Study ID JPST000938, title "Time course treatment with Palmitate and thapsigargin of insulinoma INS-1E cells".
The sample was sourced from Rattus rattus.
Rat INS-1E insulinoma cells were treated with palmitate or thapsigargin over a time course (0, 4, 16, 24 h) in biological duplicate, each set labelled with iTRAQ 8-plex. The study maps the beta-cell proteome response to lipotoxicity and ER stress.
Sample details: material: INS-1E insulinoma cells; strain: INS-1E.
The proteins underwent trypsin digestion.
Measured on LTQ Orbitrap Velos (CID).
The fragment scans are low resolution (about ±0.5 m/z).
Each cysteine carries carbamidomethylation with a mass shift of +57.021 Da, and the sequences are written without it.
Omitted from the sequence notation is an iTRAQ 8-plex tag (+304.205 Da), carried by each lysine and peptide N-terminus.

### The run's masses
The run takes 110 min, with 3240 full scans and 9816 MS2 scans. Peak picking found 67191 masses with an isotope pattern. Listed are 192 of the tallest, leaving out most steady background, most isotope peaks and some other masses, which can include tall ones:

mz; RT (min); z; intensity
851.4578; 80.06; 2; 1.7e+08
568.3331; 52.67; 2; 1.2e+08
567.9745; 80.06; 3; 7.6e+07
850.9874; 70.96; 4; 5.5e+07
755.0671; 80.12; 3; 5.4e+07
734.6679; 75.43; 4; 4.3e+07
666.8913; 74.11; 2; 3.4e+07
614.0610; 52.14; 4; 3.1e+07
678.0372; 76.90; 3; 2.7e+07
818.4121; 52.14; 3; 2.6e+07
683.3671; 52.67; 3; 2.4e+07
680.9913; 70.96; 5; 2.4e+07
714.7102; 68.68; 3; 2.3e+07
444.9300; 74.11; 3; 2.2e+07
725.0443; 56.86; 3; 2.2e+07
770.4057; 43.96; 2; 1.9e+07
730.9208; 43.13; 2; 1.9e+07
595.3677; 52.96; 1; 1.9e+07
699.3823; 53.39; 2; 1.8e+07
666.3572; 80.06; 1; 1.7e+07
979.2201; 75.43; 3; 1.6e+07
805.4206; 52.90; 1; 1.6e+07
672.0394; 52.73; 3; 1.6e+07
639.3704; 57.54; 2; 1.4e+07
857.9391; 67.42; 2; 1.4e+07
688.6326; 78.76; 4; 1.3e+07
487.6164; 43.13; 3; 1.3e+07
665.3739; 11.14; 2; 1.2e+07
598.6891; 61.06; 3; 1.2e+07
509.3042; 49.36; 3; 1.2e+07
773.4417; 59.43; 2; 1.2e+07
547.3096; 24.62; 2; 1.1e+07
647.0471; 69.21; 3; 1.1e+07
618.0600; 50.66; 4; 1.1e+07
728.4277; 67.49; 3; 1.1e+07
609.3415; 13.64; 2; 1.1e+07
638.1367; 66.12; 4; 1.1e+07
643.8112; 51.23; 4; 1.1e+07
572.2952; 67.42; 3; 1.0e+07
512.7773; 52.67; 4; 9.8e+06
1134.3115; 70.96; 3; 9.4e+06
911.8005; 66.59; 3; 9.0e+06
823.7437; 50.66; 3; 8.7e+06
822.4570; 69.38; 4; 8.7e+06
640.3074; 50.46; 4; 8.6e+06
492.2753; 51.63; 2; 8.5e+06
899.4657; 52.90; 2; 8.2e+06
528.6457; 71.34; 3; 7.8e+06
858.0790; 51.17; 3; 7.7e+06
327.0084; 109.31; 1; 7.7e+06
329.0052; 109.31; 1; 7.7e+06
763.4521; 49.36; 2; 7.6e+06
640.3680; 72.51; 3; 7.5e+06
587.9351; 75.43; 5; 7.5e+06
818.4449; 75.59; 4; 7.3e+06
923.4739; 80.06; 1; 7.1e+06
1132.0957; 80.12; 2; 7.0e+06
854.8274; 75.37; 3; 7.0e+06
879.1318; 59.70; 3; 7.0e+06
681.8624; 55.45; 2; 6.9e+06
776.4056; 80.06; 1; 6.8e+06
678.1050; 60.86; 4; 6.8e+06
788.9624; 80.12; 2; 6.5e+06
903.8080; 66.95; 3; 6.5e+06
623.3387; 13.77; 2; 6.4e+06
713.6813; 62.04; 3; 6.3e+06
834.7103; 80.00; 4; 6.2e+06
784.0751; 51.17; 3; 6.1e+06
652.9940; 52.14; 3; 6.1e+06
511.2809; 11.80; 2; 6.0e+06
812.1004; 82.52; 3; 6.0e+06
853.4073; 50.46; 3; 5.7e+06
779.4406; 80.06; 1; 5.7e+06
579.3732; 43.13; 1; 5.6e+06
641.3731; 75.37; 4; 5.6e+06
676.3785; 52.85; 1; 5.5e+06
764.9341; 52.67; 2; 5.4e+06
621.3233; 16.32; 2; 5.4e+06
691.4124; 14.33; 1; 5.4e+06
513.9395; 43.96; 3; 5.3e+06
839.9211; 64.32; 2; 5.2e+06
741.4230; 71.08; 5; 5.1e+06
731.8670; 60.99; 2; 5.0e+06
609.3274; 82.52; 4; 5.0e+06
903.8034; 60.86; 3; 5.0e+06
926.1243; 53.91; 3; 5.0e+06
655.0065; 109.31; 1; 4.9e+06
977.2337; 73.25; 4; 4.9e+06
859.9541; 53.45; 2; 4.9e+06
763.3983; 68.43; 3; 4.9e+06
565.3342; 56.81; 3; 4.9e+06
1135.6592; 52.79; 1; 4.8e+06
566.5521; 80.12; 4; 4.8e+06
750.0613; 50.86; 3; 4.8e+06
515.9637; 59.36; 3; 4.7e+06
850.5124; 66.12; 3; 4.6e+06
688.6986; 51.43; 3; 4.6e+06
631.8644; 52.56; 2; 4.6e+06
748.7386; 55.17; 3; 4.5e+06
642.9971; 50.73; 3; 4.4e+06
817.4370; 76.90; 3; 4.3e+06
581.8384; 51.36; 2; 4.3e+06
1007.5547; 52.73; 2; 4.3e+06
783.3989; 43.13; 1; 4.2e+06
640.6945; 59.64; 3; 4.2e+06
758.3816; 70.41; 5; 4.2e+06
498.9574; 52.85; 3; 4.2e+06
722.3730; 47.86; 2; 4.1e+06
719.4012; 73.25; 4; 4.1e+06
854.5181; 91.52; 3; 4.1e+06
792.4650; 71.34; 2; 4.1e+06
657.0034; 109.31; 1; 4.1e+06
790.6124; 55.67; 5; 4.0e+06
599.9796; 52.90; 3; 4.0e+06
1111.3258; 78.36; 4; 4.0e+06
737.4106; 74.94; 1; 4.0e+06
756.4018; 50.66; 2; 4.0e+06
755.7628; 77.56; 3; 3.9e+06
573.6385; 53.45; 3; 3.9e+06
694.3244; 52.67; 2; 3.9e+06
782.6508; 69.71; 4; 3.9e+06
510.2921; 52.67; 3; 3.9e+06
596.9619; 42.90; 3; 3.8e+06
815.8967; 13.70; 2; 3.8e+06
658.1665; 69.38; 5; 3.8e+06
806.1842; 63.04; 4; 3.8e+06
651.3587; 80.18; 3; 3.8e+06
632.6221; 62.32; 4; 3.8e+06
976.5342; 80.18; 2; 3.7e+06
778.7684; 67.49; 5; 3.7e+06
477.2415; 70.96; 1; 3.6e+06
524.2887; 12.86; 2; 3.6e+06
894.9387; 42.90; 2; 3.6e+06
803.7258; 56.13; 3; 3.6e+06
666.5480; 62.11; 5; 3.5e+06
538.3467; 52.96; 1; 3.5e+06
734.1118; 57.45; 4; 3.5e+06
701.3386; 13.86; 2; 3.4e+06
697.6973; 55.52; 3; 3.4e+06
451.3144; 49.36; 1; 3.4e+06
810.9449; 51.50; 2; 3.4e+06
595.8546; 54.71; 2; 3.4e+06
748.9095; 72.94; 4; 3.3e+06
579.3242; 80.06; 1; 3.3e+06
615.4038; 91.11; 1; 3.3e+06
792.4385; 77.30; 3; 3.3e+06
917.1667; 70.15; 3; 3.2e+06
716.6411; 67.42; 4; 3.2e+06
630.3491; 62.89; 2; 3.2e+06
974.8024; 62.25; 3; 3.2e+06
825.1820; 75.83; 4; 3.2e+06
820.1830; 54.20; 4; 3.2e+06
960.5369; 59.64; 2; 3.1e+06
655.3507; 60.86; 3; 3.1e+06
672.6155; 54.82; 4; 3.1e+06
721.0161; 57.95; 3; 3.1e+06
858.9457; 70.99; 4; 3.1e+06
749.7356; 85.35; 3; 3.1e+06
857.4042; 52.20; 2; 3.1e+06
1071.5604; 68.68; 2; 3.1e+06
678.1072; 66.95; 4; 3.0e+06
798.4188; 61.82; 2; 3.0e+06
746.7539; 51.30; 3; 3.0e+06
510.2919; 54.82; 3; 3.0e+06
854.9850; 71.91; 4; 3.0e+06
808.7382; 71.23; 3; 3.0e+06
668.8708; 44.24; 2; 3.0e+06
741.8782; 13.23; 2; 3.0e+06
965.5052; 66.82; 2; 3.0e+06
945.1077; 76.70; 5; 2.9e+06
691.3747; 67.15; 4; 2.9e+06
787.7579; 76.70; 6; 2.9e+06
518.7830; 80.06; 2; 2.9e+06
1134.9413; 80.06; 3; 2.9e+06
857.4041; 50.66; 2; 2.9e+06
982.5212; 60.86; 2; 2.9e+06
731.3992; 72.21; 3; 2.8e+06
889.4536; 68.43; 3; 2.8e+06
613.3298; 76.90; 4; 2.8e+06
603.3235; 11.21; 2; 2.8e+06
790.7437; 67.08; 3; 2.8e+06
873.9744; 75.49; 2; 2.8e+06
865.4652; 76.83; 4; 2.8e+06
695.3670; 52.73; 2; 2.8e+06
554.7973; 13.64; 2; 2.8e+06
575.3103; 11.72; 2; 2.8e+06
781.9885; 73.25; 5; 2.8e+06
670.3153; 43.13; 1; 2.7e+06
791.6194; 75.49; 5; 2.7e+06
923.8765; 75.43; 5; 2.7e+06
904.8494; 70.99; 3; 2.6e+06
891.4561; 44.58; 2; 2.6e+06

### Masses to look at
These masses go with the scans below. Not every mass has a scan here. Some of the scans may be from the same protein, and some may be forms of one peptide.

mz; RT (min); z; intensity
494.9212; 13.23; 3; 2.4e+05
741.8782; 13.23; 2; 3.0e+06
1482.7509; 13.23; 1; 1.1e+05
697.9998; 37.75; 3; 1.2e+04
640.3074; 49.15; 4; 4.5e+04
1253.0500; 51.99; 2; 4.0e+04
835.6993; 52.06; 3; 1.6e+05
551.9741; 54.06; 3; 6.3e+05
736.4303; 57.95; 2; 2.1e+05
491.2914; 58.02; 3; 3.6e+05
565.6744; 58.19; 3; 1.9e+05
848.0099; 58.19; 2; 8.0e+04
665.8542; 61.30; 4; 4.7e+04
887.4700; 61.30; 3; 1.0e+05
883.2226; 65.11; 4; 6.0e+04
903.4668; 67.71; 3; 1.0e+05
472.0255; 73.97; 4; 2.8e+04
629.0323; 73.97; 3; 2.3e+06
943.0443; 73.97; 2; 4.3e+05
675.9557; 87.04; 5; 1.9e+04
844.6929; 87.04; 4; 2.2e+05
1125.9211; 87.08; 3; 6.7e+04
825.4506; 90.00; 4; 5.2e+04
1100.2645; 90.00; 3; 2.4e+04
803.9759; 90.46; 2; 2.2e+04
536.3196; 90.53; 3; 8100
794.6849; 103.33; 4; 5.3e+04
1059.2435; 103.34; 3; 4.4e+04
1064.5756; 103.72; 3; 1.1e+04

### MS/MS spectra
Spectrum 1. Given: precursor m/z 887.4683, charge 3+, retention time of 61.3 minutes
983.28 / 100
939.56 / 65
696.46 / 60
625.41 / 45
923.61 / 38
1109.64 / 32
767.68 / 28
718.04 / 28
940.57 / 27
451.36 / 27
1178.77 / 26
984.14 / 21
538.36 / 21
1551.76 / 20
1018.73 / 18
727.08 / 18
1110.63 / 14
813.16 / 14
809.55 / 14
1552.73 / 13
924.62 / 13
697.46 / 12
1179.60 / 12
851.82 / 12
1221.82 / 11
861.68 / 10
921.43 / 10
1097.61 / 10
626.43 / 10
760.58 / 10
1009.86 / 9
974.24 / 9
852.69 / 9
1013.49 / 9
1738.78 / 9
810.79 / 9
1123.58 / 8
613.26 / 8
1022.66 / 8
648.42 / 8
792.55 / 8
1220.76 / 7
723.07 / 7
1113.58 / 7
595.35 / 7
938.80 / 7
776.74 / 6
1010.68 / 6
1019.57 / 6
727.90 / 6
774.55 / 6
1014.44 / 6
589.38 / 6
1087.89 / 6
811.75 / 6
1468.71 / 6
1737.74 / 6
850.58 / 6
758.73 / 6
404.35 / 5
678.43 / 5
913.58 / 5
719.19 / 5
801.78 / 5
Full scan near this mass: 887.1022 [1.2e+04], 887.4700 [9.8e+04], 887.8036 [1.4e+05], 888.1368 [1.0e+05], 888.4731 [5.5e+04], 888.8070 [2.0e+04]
Fragment annotation: 451.36 y1; 538.36 y2; 625.41 y3; 696.46 y4; 809.55 y5; 923.61 y6; 1022.66 y7; 1109.64 y8; 813.16 y14++; 861.68 y15++; 404.35 b1; 648.42 b3; 939.56 b6; 1123.58 b8; 727.08 b12++; 1551.76 b13; 983.28 b17++; 1018.73 b18++; 678.43 y4-H2O; 760.58 y13-H2O++; 774.55 b5-H2O; 921.43 b6-H2O; 718.04 b12-H2O++; 767.68 b13-H2O++; 974.24 b17-H2O++; 626.43 y3 isotope; 697.46 y4 isotope; 924.62 y6 isotope; 940.57 b6 isotope; 1110.63 y8 isotope; 1552.73 b13 isotope
Peptide matches:
1) VEDGSFPSGGNTVSVNLASSK | 99%
Protein: ENAH, actin regulator (Enah, A0A8I6GMP8, Rattus norvegicus)

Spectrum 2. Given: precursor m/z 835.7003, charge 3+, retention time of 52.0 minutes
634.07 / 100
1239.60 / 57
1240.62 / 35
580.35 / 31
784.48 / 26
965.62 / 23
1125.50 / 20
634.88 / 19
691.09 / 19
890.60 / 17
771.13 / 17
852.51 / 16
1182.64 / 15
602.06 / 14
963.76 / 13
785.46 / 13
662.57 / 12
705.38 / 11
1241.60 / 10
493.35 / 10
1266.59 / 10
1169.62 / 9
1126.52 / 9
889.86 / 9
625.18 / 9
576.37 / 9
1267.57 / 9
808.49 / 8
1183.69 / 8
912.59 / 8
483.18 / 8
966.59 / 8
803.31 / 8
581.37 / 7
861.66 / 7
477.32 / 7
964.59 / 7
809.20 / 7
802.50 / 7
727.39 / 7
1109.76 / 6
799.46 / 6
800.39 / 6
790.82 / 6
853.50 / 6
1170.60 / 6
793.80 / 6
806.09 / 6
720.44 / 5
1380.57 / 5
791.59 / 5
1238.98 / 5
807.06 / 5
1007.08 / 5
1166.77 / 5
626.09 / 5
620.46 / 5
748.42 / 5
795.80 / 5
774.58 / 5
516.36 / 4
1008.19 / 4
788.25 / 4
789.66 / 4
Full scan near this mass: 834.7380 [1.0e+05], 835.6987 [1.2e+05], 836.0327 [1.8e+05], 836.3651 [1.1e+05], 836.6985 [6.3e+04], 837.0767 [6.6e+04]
Fragment annotation: 493.35 y4; 580.35 y5; 727.39 y6; 784.48 y7; 912.59 y8; 1169.62 y10; 1266.59 y11; 634.07 y11++; 662.57 y12++; 1380.57 y13; 691.09 y13++; 771.13 y14++; 477.32 b2; 576.37 b3; 705.38 b4; 852.51 b5; 1125.50 b7; 1182.64 b8; 1239.60 b9; 861.66 b13++; 889.86 b14++; 963.76 b15++; 1007.08 b16++; 965.62 b6 or y17++; 581.37 y5 isotope; 785.46 y7 isotope; 853.50 b5 isotope; 1126.52 b7 isotope; 1170.60 y10 isotope; 1183.69 b8 isotope; 1240.62 b9 isotope; 1267.57 y11 isotope
Peptide matches:
1) GDVEM(+15.99)LCGGPPCQGFSGM(+15.99)NR | 99%
Protein: DNA (cytosine-5)-methyltransferase 1 (Dnmt1, Q9Z330, Rattus norvegicus)

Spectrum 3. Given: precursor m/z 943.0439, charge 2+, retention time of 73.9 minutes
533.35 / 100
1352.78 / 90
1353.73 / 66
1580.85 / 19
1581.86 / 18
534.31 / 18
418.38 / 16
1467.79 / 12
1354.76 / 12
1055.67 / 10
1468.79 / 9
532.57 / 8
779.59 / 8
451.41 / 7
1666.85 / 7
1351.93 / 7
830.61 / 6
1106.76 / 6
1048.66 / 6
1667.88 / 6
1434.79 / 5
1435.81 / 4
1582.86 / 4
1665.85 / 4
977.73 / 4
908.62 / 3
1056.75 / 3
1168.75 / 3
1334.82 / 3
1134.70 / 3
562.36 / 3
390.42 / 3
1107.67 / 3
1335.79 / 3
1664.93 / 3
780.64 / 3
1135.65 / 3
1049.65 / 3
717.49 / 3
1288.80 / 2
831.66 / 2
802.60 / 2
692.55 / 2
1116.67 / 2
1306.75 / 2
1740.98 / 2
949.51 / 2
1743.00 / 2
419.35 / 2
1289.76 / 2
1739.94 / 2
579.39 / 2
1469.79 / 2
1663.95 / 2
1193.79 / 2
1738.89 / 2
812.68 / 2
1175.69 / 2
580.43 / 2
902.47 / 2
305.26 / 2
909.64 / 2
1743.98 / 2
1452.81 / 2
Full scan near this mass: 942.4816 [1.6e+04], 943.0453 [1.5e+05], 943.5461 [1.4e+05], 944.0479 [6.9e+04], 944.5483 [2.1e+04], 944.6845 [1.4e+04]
Fragment annotation: 451.41 y1; 579.39 y2; 692.55 y3; 779.59 y4; 908.62 y5; 1055.67 y6; 1168.75 y7; 1352.78 y9; 1467.79 y10; 418.38 b1; 533.35 b2; 717.49 b4; 830.61 b5; 977.73 b6; 1106.76 b7; 1193.79 b8; 1306.75 b9; 1434.79 b10; 562.36 y2-NH3; 1334.82 y9-H2O; 1175.69 b8-H2O; 1288.80 b9-H2O; 390.42 a1; 802.60 a5; 419.35 b1 isotope; 534.31 b2 isotope; 780.64 y4 isotope; 831.66 b5 isotope; 909.64 y5 isotope; 1056.75 y6 isotope; 1107.67 b7 isotope; 1289.76 b9-H2O isotope; 1353.73 y9 isotope; 1435.81 b10 isotope; 1468.79 y10 isotope
Peptide matches:
1) LDPSIFESLQK | 99%
Protein: RuvB-like 1 (Ruvbl1, P60123, Rattus norvegicus)

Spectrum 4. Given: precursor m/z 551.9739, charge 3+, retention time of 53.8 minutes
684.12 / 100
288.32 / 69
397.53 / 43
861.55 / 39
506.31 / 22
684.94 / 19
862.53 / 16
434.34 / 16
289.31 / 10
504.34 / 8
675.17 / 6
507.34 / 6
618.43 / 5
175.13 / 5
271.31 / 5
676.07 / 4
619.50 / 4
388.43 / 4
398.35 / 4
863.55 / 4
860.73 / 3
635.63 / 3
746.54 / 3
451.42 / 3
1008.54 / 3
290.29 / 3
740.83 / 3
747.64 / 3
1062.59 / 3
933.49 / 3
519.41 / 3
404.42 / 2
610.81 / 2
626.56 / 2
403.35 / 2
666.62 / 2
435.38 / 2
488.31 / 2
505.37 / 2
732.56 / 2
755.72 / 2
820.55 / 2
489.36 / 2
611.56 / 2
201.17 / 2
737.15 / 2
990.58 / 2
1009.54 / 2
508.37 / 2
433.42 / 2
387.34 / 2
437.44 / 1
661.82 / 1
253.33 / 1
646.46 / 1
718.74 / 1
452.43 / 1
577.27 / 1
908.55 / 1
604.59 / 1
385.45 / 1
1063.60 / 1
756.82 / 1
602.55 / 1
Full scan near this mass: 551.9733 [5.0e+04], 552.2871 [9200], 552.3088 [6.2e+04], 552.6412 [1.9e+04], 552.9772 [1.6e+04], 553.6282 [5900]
Fragment annotation: 175.13 y1; 288.32 y2; 908.55 y6; 434.34 b1; 618.43 b3; 746.54 b4; 684.12 b8++; 271.31 y2-NH3
Peptide matches:
1) EALQYFYFLR | 65%
2) EVISRFNTPMR | 10%
3) none of these | 25%
Another sequence also explains some of the peaks.
Protein: Nuclear pore complex protein Nup93 (Nup93, Q66HC5, Rattus norvegicus), if the peptide is right

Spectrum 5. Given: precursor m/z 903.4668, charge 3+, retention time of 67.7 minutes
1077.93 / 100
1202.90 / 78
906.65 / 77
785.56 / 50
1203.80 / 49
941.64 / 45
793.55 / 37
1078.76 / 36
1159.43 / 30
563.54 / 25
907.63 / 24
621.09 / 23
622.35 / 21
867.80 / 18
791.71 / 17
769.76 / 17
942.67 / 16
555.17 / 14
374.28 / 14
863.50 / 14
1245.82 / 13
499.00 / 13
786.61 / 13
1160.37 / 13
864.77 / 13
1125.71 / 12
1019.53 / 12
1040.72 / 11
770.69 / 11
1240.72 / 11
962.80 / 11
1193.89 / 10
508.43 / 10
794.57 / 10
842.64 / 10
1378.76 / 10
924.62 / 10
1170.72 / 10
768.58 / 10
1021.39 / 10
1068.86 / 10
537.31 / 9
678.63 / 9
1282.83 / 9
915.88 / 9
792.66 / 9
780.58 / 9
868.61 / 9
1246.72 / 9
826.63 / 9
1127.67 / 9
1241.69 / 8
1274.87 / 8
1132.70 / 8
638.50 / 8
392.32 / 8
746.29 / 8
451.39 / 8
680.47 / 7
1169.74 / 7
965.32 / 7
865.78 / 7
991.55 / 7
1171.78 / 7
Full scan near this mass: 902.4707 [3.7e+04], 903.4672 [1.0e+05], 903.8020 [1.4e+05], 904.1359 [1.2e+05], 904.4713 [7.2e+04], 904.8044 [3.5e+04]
Fragment annotation: 1125.71 y9; 1240.72 y10; 621.09 y10++; 678.63 y11++; 864.77 y14++; 915.88 y15++; 965.32 y16++; 1077.93 y18++; 1159.43 y19++; 392.32 b1; 555.17 b2; 1127.67 b7; 499.00 y4 or y8++; 1241.69 y10 isotope
Peptide matches:
1) SYPQVTFPEDDEEIVRINPR | 99%
Protein: Sprouty-related, EVH1 domain-containing protein 2 (Spred2, Q3C2P8, Rattus norvegicus)

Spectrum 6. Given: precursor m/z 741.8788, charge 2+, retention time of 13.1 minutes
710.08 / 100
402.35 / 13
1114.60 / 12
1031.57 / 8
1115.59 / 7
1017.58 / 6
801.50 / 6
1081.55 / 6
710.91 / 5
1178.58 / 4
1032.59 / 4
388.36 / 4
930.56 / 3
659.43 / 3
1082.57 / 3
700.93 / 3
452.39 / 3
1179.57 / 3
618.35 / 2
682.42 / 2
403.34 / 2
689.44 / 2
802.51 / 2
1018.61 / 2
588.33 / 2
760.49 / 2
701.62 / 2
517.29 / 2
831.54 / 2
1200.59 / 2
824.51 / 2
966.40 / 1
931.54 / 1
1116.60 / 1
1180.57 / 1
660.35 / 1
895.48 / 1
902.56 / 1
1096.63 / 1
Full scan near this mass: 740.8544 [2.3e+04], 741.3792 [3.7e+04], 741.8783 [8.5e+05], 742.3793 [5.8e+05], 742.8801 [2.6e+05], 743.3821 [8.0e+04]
Fragment annotation: 402.35 y3; 588.33 y5; 659.43 y6; 801.50 y8; 930.56 y9; 1031.57 y10; 452.39 b1; 682.42 b3; 824.51 b5; 895.48 b6; 1081.55 b8; 403.34 y3 isotope; 660.35 y6 isotope; 802.51 y8 isotope; 931.54 y9 isotope; 1032.59 y10 isotope; 1082.57 b8 isotope
Peptide matches:
1) M(+15.99)TEAAAADVQR | 99%
Protein: Cytosolic non-specific dipeptidase (Cndp2, Q6Q0N1, Rattus norvegicus)

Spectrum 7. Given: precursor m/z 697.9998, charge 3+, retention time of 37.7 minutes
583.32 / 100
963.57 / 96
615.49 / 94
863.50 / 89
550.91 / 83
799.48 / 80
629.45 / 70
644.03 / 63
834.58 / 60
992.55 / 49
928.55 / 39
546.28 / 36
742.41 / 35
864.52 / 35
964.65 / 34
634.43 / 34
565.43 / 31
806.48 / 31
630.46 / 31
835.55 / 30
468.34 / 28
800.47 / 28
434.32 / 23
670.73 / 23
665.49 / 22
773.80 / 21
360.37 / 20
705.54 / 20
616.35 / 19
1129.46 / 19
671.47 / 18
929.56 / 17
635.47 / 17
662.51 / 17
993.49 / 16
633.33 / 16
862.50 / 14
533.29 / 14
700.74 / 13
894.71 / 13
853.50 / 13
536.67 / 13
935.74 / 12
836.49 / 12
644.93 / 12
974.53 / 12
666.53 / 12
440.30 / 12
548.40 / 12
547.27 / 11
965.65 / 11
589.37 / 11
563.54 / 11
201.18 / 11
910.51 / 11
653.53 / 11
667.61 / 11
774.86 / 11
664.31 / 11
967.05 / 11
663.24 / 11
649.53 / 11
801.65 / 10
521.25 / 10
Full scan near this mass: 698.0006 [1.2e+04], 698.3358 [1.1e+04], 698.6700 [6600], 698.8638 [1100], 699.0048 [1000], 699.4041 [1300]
Fragment annotation: 360.37 y3; 546.28 y5; 806.48 y7; 863.50 y8; 992.55 y9; 1129.46 y10; 565.43 y10++; 434.32 b1; 521.25 b2; 634.43 b3; 705.54 b4; 834.58 b5; 963.57 b6; 550.91 b7++; 615.49 b8++; 644.03 b9++; 700.74 b10++; 773.80 b11++; 974.53 y9-H2O; 547.27 y5 isotope; 635.47 b3 isotope; 835.55 b5 isotope; 864.52 y8 isotope; 964.65 b6 isotope; 993.49 y9 isotope
Peptide matches:
1) ESLAEEHEGLM(+15.99)GEGQR | 99%
Protein: Cleavage and polyadenylation specificity factor subunit 1 (Cpsf1_predicted, A6HSB1, Rattus norvegicus)

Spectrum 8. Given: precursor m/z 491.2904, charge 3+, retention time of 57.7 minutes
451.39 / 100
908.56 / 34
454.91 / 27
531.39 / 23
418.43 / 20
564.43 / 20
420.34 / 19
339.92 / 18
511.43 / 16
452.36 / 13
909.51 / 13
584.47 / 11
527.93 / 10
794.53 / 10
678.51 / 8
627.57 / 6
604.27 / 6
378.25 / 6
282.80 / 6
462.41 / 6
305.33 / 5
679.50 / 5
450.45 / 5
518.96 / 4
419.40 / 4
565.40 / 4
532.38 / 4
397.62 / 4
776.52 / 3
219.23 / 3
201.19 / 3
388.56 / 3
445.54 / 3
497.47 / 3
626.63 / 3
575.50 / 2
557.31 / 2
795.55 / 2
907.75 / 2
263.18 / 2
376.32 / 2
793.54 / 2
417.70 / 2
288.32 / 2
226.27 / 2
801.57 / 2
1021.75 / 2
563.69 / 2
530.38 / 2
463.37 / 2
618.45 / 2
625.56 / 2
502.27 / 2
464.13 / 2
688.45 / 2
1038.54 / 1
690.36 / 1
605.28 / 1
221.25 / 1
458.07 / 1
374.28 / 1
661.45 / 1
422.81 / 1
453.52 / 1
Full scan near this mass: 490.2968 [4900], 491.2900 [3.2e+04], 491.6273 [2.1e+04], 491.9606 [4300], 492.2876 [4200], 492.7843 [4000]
Fragment annotation: 451.39 y1; 564.43 y2; 282.80 y2++; 794.53 y4; 527.93 y6++; 418.43 b1; 531.39 b2; 678.51 b3; 339.92 b3++; 793.54 b4; 908.56 b5; 454.91 b5++; 511.43 b6++; 776.52 y4-H2O; 462.41 y5-H2O++; 518.96 y6-H2O++; 419.40 b1 isotope; 452.36 y1 isotope; 532.38 b2 isotope; 565.40 y2 isotope; 795.55 y4 isotope; 909.51 b5 isotope
Peptide matches:
1) LLM(+15.99)DDLK | 99%
Protein: Long-chain-fatty-acid--CoA ligase 1 (Acsl1, P18163, Rattus norvegicus)

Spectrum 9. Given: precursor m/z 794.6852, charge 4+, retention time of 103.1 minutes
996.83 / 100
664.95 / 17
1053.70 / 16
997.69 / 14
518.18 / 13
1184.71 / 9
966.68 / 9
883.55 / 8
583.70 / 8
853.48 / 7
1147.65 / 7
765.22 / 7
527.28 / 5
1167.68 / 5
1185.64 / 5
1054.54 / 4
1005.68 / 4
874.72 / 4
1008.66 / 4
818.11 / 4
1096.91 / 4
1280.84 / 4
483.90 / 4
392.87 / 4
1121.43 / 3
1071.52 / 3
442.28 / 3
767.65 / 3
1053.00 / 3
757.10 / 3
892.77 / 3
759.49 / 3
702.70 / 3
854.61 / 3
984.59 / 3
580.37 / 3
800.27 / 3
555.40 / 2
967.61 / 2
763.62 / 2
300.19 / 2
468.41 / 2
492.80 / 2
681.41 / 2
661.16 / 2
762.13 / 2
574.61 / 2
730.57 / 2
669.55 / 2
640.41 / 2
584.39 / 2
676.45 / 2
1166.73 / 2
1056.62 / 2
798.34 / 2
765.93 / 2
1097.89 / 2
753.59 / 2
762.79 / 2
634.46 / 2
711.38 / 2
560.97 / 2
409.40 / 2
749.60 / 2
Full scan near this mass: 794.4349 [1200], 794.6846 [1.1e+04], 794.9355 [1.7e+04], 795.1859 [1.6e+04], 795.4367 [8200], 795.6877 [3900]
Fragment annotation: 853.48 y7; 966.68 y8; 818.11 y14++; 996.83 y17++; 664.95 y17+++; 468.41 b1; 555.40 b2; 669.55 b3; 883.55 b5; 984.59 b6; 1071.52 b7; 1184.71 b8; 892.77 b13++; 1005.68 b15++; 1167.68 b8-NH3; 854.61 y7 isotope; 1185.64 b8 isotope
Peptide matches:
1) YSNDVTSLPFLLEILTVLPEEVHSR | 99%
Protein: Transportin 3 (Tnpo3, D4AAM0, Rattus norvegicus)

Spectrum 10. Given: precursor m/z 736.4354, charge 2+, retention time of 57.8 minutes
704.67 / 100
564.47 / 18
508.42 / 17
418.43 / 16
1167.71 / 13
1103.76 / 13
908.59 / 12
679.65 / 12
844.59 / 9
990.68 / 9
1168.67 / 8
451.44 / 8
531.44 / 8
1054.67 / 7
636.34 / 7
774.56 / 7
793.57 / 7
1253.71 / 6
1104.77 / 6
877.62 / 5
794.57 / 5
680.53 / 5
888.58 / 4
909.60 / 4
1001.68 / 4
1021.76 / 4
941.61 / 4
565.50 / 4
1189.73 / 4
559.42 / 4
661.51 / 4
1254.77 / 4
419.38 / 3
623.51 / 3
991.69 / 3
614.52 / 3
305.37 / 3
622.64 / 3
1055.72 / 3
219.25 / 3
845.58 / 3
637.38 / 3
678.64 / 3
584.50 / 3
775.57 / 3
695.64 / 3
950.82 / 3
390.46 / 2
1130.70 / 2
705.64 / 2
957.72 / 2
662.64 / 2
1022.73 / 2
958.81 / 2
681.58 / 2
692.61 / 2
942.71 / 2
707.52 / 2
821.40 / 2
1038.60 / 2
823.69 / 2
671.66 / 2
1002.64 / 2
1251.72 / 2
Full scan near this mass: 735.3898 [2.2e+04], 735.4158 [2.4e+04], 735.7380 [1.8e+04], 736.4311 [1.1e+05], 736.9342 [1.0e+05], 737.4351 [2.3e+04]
The same neutral mass as scan 8, at another charge and at about the same time. The peaks in common include scan 8's b1, b2, b3, b4, b5, y1 and y2.
Fragment annotation: 451.44 y1; 564.47 y2; 679.65 y3; 941.61 y5; 1054.67 y6; 418.43 b1; 531.44 b2; 678.64 b3; 793.57 b4; 908.59 b5; 1021.76 b6; 390.46 a1; 419.38 b1 isotope; 565.50 y2 isotope; 680.53 y3 isotope; 909.60 b5 isotope; 942.71 y5 isotope; 1022.73 b6 isotope; 1055.72 y6 isotope
Peptide matches:
1) LLM(+15.99)DDLK | 99%
Protein: Long-chain-fatty-acid--CoA ligase 1 (Acsl1, P18163, Rattus norvegicus)

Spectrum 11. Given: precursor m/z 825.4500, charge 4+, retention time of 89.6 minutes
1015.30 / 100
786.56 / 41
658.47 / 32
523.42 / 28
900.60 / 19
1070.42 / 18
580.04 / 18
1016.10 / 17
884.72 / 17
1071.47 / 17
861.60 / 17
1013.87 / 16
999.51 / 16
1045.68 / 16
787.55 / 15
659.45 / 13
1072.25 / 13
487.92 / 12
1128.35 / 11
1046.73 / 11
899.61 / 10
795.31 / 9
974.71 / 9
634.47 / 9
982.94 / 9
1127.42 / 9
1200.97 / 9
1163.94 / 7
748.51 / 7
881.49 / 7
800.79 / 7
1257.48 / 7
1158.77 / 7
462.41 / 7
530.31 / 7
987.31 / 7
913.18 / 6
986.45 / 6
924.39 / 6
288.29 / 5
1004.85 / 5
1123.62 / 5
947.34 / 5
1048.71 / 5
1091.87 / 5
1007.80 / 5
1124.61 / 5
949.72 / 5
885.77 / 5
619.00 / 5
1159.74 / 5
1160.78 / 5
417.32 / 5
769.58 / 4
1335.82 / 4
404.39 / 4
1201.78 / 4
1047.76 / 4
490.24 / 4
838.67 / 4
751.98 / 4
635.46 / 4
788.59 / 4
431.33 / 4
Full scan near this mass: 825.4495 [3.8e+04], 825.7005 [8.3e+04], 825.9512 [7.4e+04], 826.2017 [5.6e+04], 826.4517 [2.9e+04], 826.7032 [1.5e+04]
Fragment annotation: 288.29 y2; 417.32 y3; 530.31 y4; 658.47 y6; 786.56 y7; 899.61 y8; 982.94 y14++; 404.39 b1; 634.47 b3; 1123.62 b7; 1335.82 b9; 884.72 b10++; 1013.87 b12++; 1070.42 b13++; 1127.42 b14++; 1200.97 b15++; 1257.48 b16++; 769.58 y7-NH3; 635.46 b3 isotope; 659.45 y6 isotope; 787.55 y7 isotope
Peptide matches:
1) VTEPYNDLVKEELNM(+15.99)IQGALELR | 99%
Protein: Metal transporter CNNM4 (Cnnm4, P0C588, Rattus norvegicus)

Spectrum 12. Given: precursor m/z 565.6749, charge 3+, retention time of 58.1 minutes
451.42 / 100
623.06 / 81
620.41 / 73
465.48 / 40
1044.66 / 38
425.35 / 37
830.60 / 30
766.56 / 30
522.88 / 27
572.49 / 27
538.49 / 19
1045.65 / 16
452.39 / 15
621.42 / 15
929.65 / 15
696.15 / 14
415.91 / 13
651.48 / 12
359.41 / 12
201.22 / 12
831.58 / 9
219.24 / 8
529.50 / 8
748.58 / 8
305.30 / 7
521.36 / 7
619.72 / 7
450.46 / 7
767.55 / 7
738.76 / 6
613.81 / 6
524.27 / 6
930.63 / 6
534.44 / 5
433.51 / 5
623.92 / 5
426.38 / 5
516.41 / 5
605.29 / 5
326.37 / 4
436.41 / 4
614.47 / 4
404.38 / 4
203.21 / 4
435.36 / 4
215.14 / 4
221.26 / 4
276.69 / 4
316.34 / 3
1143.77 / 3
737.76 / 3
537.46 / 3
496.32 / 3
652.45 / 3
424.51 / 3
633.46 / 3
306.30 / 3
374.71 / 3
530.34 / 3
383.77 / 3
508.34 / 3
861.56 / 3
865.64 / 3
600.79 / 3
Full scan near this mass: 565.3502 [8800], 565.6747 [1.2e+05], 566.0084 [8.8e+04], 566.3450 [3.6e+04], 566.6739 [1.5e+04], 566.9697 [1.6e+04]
Fragment annotation: 451.42 y1; 651.48 y3; 326.37 y3++; 766.56 y4; 383.77 y4++; 865.64 y5; 538.49 y7++; 521.36 b2; 620.41 b3; 359.41 b4++; 830.60 b5; 415.91 b5++; 929.65 b6; 465.48 b6++; 1044.66 b7; 522.88 b7++; 1143.77 b8; 572.49 b8++; 623.06 b9++; 534.44 y2-H2O; 633.46 y3-H2O; 748.58 y4-H2O; 452.39 y1 isotope; 621.42 b3 isotope; 767.55 y4 isotope; 831.58 b5 isotope; 930.63 b6 isotope; 1045.65 b7 isotope
Peptide matches:
1) SEVPLVDVTK | 99%
Protein: Unconventional myosin-Ib (Myo1b, Q05096, Rattus norvegicus)

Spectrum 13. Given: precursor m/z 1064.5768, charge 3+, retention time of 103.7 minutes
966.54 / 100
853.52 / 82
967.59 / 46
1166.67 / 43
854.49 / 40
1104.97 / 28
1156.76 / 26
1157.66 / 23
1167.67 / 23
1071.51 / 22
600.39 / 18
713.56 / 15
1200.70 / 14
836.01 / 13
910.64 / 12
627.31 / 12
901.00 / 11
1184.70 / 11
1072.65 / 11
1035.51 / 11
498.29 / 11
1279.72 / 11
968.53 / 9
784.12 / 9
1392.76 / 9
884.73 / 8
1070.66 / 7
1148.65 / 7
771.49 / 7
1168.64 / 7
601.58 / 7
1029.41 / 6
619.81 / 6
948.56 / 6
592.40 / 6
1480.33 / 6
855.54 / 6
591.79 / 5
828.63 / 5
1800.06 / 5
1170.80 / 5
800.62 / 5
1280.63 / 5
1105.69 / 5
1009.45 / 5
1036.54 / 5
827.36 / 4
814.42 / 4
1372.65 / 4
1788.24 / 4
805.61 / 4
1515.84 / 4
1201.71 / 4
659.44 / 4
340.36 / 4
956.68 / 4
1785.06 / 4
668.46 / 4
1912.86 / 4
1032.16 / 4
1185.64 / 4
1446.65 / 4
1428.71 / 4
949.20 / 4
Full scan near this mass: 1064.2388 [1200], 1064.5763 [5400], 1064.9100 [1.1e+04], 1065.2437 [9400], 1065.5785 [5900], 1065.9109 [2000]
Fragment annotation: 498.29 y4; 627.31 y5; 853.52 y7; 966.54 y8; 1166.67 y10; 1279.72 y11; 1392.76 y12; 1071.51 b7; 1184.70 b8; 836.01 b12++; 1800.06 b13; 1148.65 y10-H2O; 1104.97 y19++ or b17-H2O++; 854.49 y7 isotope; 967.59 y8 isotope; 1072.65 b7 isotope; 1167.67 y10 isotope; 1185.64 b8 isotope
Peptide matches:
1) YSNDVTSLP(+15.99)FLLEILTVLPEEVHSR | 30%
2) none of these | 70%
Protein: Transportin 3 (Tnpo3, D4AAM0, Rattus norvegicus), if the peptide is right

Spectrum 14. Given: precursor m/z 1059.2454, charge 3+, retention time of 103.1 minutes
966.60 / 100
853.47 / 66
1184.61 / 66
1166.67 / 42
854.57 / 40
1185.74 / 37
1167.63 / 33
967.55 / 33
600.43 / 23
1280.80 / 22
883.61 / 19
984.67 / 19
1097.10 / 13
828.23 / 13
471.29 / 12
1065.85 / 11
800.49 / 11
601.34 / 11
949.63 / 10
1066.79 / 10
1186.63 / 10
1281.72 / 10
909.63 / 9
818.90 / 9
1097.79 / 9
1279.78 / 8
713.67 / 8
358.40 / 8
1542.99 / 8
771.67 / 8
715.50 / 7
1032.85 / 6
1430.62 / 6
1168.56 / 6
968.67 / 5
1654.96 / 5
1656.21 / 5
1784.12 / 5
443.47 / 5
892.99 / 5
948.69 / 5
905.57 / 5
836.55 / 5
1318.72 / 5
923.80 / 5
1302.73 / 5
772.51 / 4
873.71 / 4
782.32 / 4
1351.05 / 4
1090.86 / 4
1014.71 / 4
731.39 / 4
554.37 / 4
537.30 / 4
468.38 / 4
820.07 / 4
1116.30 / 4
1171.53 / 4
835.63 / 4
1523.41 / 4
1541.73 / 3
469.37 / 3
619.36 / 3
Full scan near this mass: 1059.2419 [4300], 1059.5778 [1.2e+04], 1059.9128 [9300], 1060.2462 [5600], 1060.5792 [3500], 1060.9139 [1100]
Same neutral mass as scan 9, at another charge and at about the same time. The peaks in common include that scan's b1, b5, b6, b8, y7 and y8.
Fragment annotation: 853.47 y7; 966.60 y8; 1065.85 y9; 1166.67 y10; 1279.78 y11; 468.38 b1; 883.61 b5; 984.67 b6; 1184.61 b8; 1541.73 b11; 1654.96 b12; 828.23 b12++; 1784.12 b13; 537.30 b2-H2O; 818.90 b12-H2O++; 1097.10 y19++ or b17-H2O++; 854.57 y7 isotope; 967.55 y8 isotope; 1167.63 y10 isotope; 1185.74 b8 isotope
Peptide matches:
1) YSNDVTSLPFLLEILTVLPEEVHSR | 99%
Protein: Transportin 3 (Tnpo3, D4AAM0, Rattus norvegicus)

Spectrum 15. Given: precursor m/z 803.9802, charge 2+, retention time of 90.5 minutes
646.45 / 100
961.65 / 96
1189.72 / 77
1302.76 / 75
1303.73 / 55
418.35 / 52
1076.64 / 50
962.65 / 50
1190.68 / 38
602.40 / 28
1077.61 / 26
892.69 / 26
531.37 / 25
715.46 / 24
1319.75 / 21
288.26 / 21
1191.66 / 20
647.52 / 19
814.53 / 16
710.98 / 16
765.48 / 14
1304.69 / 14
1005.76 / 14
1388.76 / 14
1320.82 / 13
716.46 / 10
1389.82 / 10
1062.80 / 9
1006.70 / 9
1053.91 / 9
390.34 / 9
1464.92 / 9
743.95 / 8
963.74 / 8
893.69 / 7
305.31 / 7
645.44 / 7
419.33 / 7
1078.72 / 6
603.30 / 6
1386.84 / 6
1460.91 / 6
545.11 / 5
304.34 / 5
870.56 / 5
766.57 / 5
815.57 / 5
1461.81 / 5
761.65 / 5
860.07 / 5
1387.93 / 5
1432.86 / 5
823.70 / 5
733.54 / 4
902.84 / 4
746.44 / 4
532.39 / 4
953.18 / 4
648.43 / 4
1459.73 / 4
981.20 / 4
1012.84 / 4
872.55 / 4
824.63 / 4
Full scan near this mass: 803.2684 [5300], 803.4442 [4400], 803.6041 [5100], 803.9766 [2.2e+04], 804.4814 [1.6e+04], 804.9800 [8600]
Fragment annotation: 288.26 y2; 602.40 y5; 715.46 y6; 814.53 y7; 961.65 y8; 1076.64 y9; 1189.72 y10; 418.35 b1; 531.37 b2; 646.45 b3; 892.69 b5; 1005.76 b6; 1062.80 b7; 1319.75 b9; 1432.86 b10; 1302.76 b9-NH3; 390.34 a1; 765.48 a4; 419.33 b1 isotope; 532.39 b2 isotope; 603.30 y5 isotope; 647.52 b3 isotope; 716.46 y6 isotope; 815.57 y7 isotope; 893.69 b5 isotope; 962.65 y8 isotope; 1006.70 b6 isotope; 1077.61 y9 isotope; 1303.73 b9-NH3 isotope; 1320.82 b9 isotope
Peptide matches:
1) LLDFVLGQEIR | 90%
Protein: Metal transporter CNNM4 (Cnnm4, P0C588, Rattus norvegicus)

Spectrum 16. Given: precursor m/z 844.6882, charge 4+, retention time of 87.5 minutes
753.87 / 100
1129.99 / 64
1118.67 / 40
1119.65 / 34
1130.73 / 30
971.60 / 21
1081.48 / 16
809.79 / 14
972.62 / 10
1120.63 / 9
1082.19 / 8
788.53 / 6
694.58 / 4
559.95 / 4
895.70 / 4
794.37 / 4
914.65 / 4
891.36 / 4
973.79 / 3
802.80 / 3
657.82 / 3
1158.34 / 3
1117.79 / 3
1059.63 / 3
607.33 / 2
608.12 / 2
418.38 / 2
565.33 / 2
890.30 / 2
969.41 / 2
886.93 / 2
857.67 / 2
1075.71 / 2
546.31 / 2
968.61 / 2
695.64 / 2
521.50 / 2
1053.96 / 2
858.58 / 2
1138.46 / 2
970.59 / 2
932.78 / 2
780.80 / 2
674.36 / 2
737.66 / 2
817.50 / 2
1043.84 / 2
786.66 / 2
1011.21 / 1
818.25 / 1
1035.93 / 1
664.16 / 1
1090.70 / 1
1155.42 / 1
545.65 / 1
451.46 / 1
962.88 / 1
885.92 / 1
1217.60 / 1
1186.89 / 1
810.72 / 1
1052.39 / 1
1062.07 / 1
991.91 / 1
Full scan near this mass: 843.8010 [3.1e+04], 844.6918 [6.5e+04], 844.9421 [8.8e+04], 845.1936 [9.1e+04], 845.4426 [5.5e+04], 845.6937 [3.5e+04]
Fragment annotation: 607.33 y8++; 1081.48 y16++; 1129.99 y17++; 753.87 y17+++; 802.80 y18+++; 418.38 b1; 565.33 b2; 694.58 b3; 914.65 b5; 971.60 b6; 1118.67 b7; 895.70 b13++; 1082.19 b16++; 695.64 b3 isotope; 972.62 b6 isotope; 1119.65 b7 isotope
Peptide matches:
1) LFEYGGFPPEANYLFLGDYVDRGK | 99%
Protein: Serine/threonine-protein phosphatase PP1-beta catalytic subunit (Ppp1cb, P62142, Rattus norvegicus)

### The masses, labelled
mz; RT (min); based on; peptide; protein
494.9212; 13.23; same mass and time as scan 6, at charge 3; M(+15.99)TEAAAADVQR; Cndp2
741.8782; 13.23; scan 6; M(+15.99)TEAAAADVQR; Cndp2
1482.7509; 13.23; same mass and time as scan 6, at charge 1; M(+15.99)TEAAAADVQR; Cndp2
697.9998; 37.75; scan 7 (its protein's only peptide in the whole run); ESLAEEHEGLM(+15.99)GEGQR; Cleavage and polyadenylation specificity factor subunit 1 (A6HSB1) (rests on one peptide)
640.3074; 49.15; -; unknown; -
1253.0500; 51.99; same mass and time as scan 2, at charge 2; GDVEM(+15.99)LCGGPPCQGFSGM(+15.99)NR; Dnmt1
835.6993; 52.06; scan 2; GDVEM(+15.99)LCGGPPCQGFSGM(+15.99)NR; Dnmt1
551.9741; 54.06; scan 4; EALQYFYFLR (uncertain); Nup93, if the peptide is right
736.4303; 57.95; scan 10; LLM(+15.99)DDLK; Acsl1
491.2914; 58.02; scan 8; LLM(+15.99)DDLK; Acsl1
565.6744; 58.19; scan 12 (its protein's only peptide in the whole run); SEVPLVDVTK; Myo1b (rests on one peptide)
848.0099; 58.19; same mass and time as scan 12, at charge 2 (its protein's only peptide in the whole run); SEVPLVDVTK; Myo1b (rests on one peptide)
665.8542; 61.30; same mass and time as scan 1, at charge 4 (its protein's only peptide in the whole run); VEDGSFPSGGNTVSVNLASSK; Enah (rests on one peptide)
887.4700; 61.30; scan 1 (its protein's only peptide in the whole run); VEDGSFPSGGNTVSVNLASSK; Enah (rests on one peptide)
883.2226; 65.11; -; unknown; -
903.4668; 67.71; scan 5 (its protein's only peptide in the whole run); SYPQVTFPEDDEEIVRINPR; Spred2 (rests on one peptide)
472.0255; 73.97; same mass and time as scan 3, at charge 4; LDPSIFESLQK; Ruvbl1
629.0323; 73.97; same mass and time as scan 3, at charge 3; LDPSIFESLQK; Ruvbl1
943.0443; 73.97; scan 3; LDPSIFESLQK; Ruvbl1
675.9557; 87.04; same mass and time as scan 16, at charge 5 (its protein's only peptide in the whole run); LFEYGGFPPEANYLFLGDYVDRGK; Ppp1cb (rests on one peptide)
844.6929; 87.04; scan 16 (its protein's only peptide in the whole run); LFEYGGFPPEANYLFLGDYVDRGK; Ppp1cb (rests on one peptide)
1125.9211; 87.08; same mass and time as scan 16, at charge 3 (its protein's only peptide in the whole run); LFEYGGFPPEANYLFLGDYVDRGK; Ppp1cb (rests on one peptide)
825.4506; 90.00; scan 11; VTEPYNDLVKEELNM(+15.99)IQGALELR; Cnnm4
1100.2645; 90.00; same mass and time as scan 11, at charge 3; VTEPYNDLVKEELNM(+15.99)IQGALELR; Cnnm4
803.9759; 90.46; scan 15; LLDFVLGQEIR; Cnnm4
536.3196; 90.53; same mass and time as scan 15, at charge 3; LLDFVLGQEIR; Cnnm4
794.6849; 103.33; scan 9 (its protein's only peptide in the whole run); YSNDVTSLPFLLEILTVLPEEVHSR; Tnpo3 (rests on one peptide)
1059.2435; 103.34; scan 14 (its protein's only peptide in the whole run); YSNDVTSLPFLLEILTVLPEEVHSR; Tnpo3 (rests on one peptide)
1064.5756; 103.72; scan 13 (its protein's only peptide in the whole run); YSNDVTSLP(+15.99)FLLEILTVLPEEVHSR (only a guess); Tnpo3, if the peptide is right (rests on one peptide)

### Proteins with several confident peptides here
- Scans 11 and 15: 2 peptides of Metal transporter CNNM4 (Cnnm4, P0C588, Rattus norvegicus). These scans cover residues 321-331 and 345-367 of its 772 residues.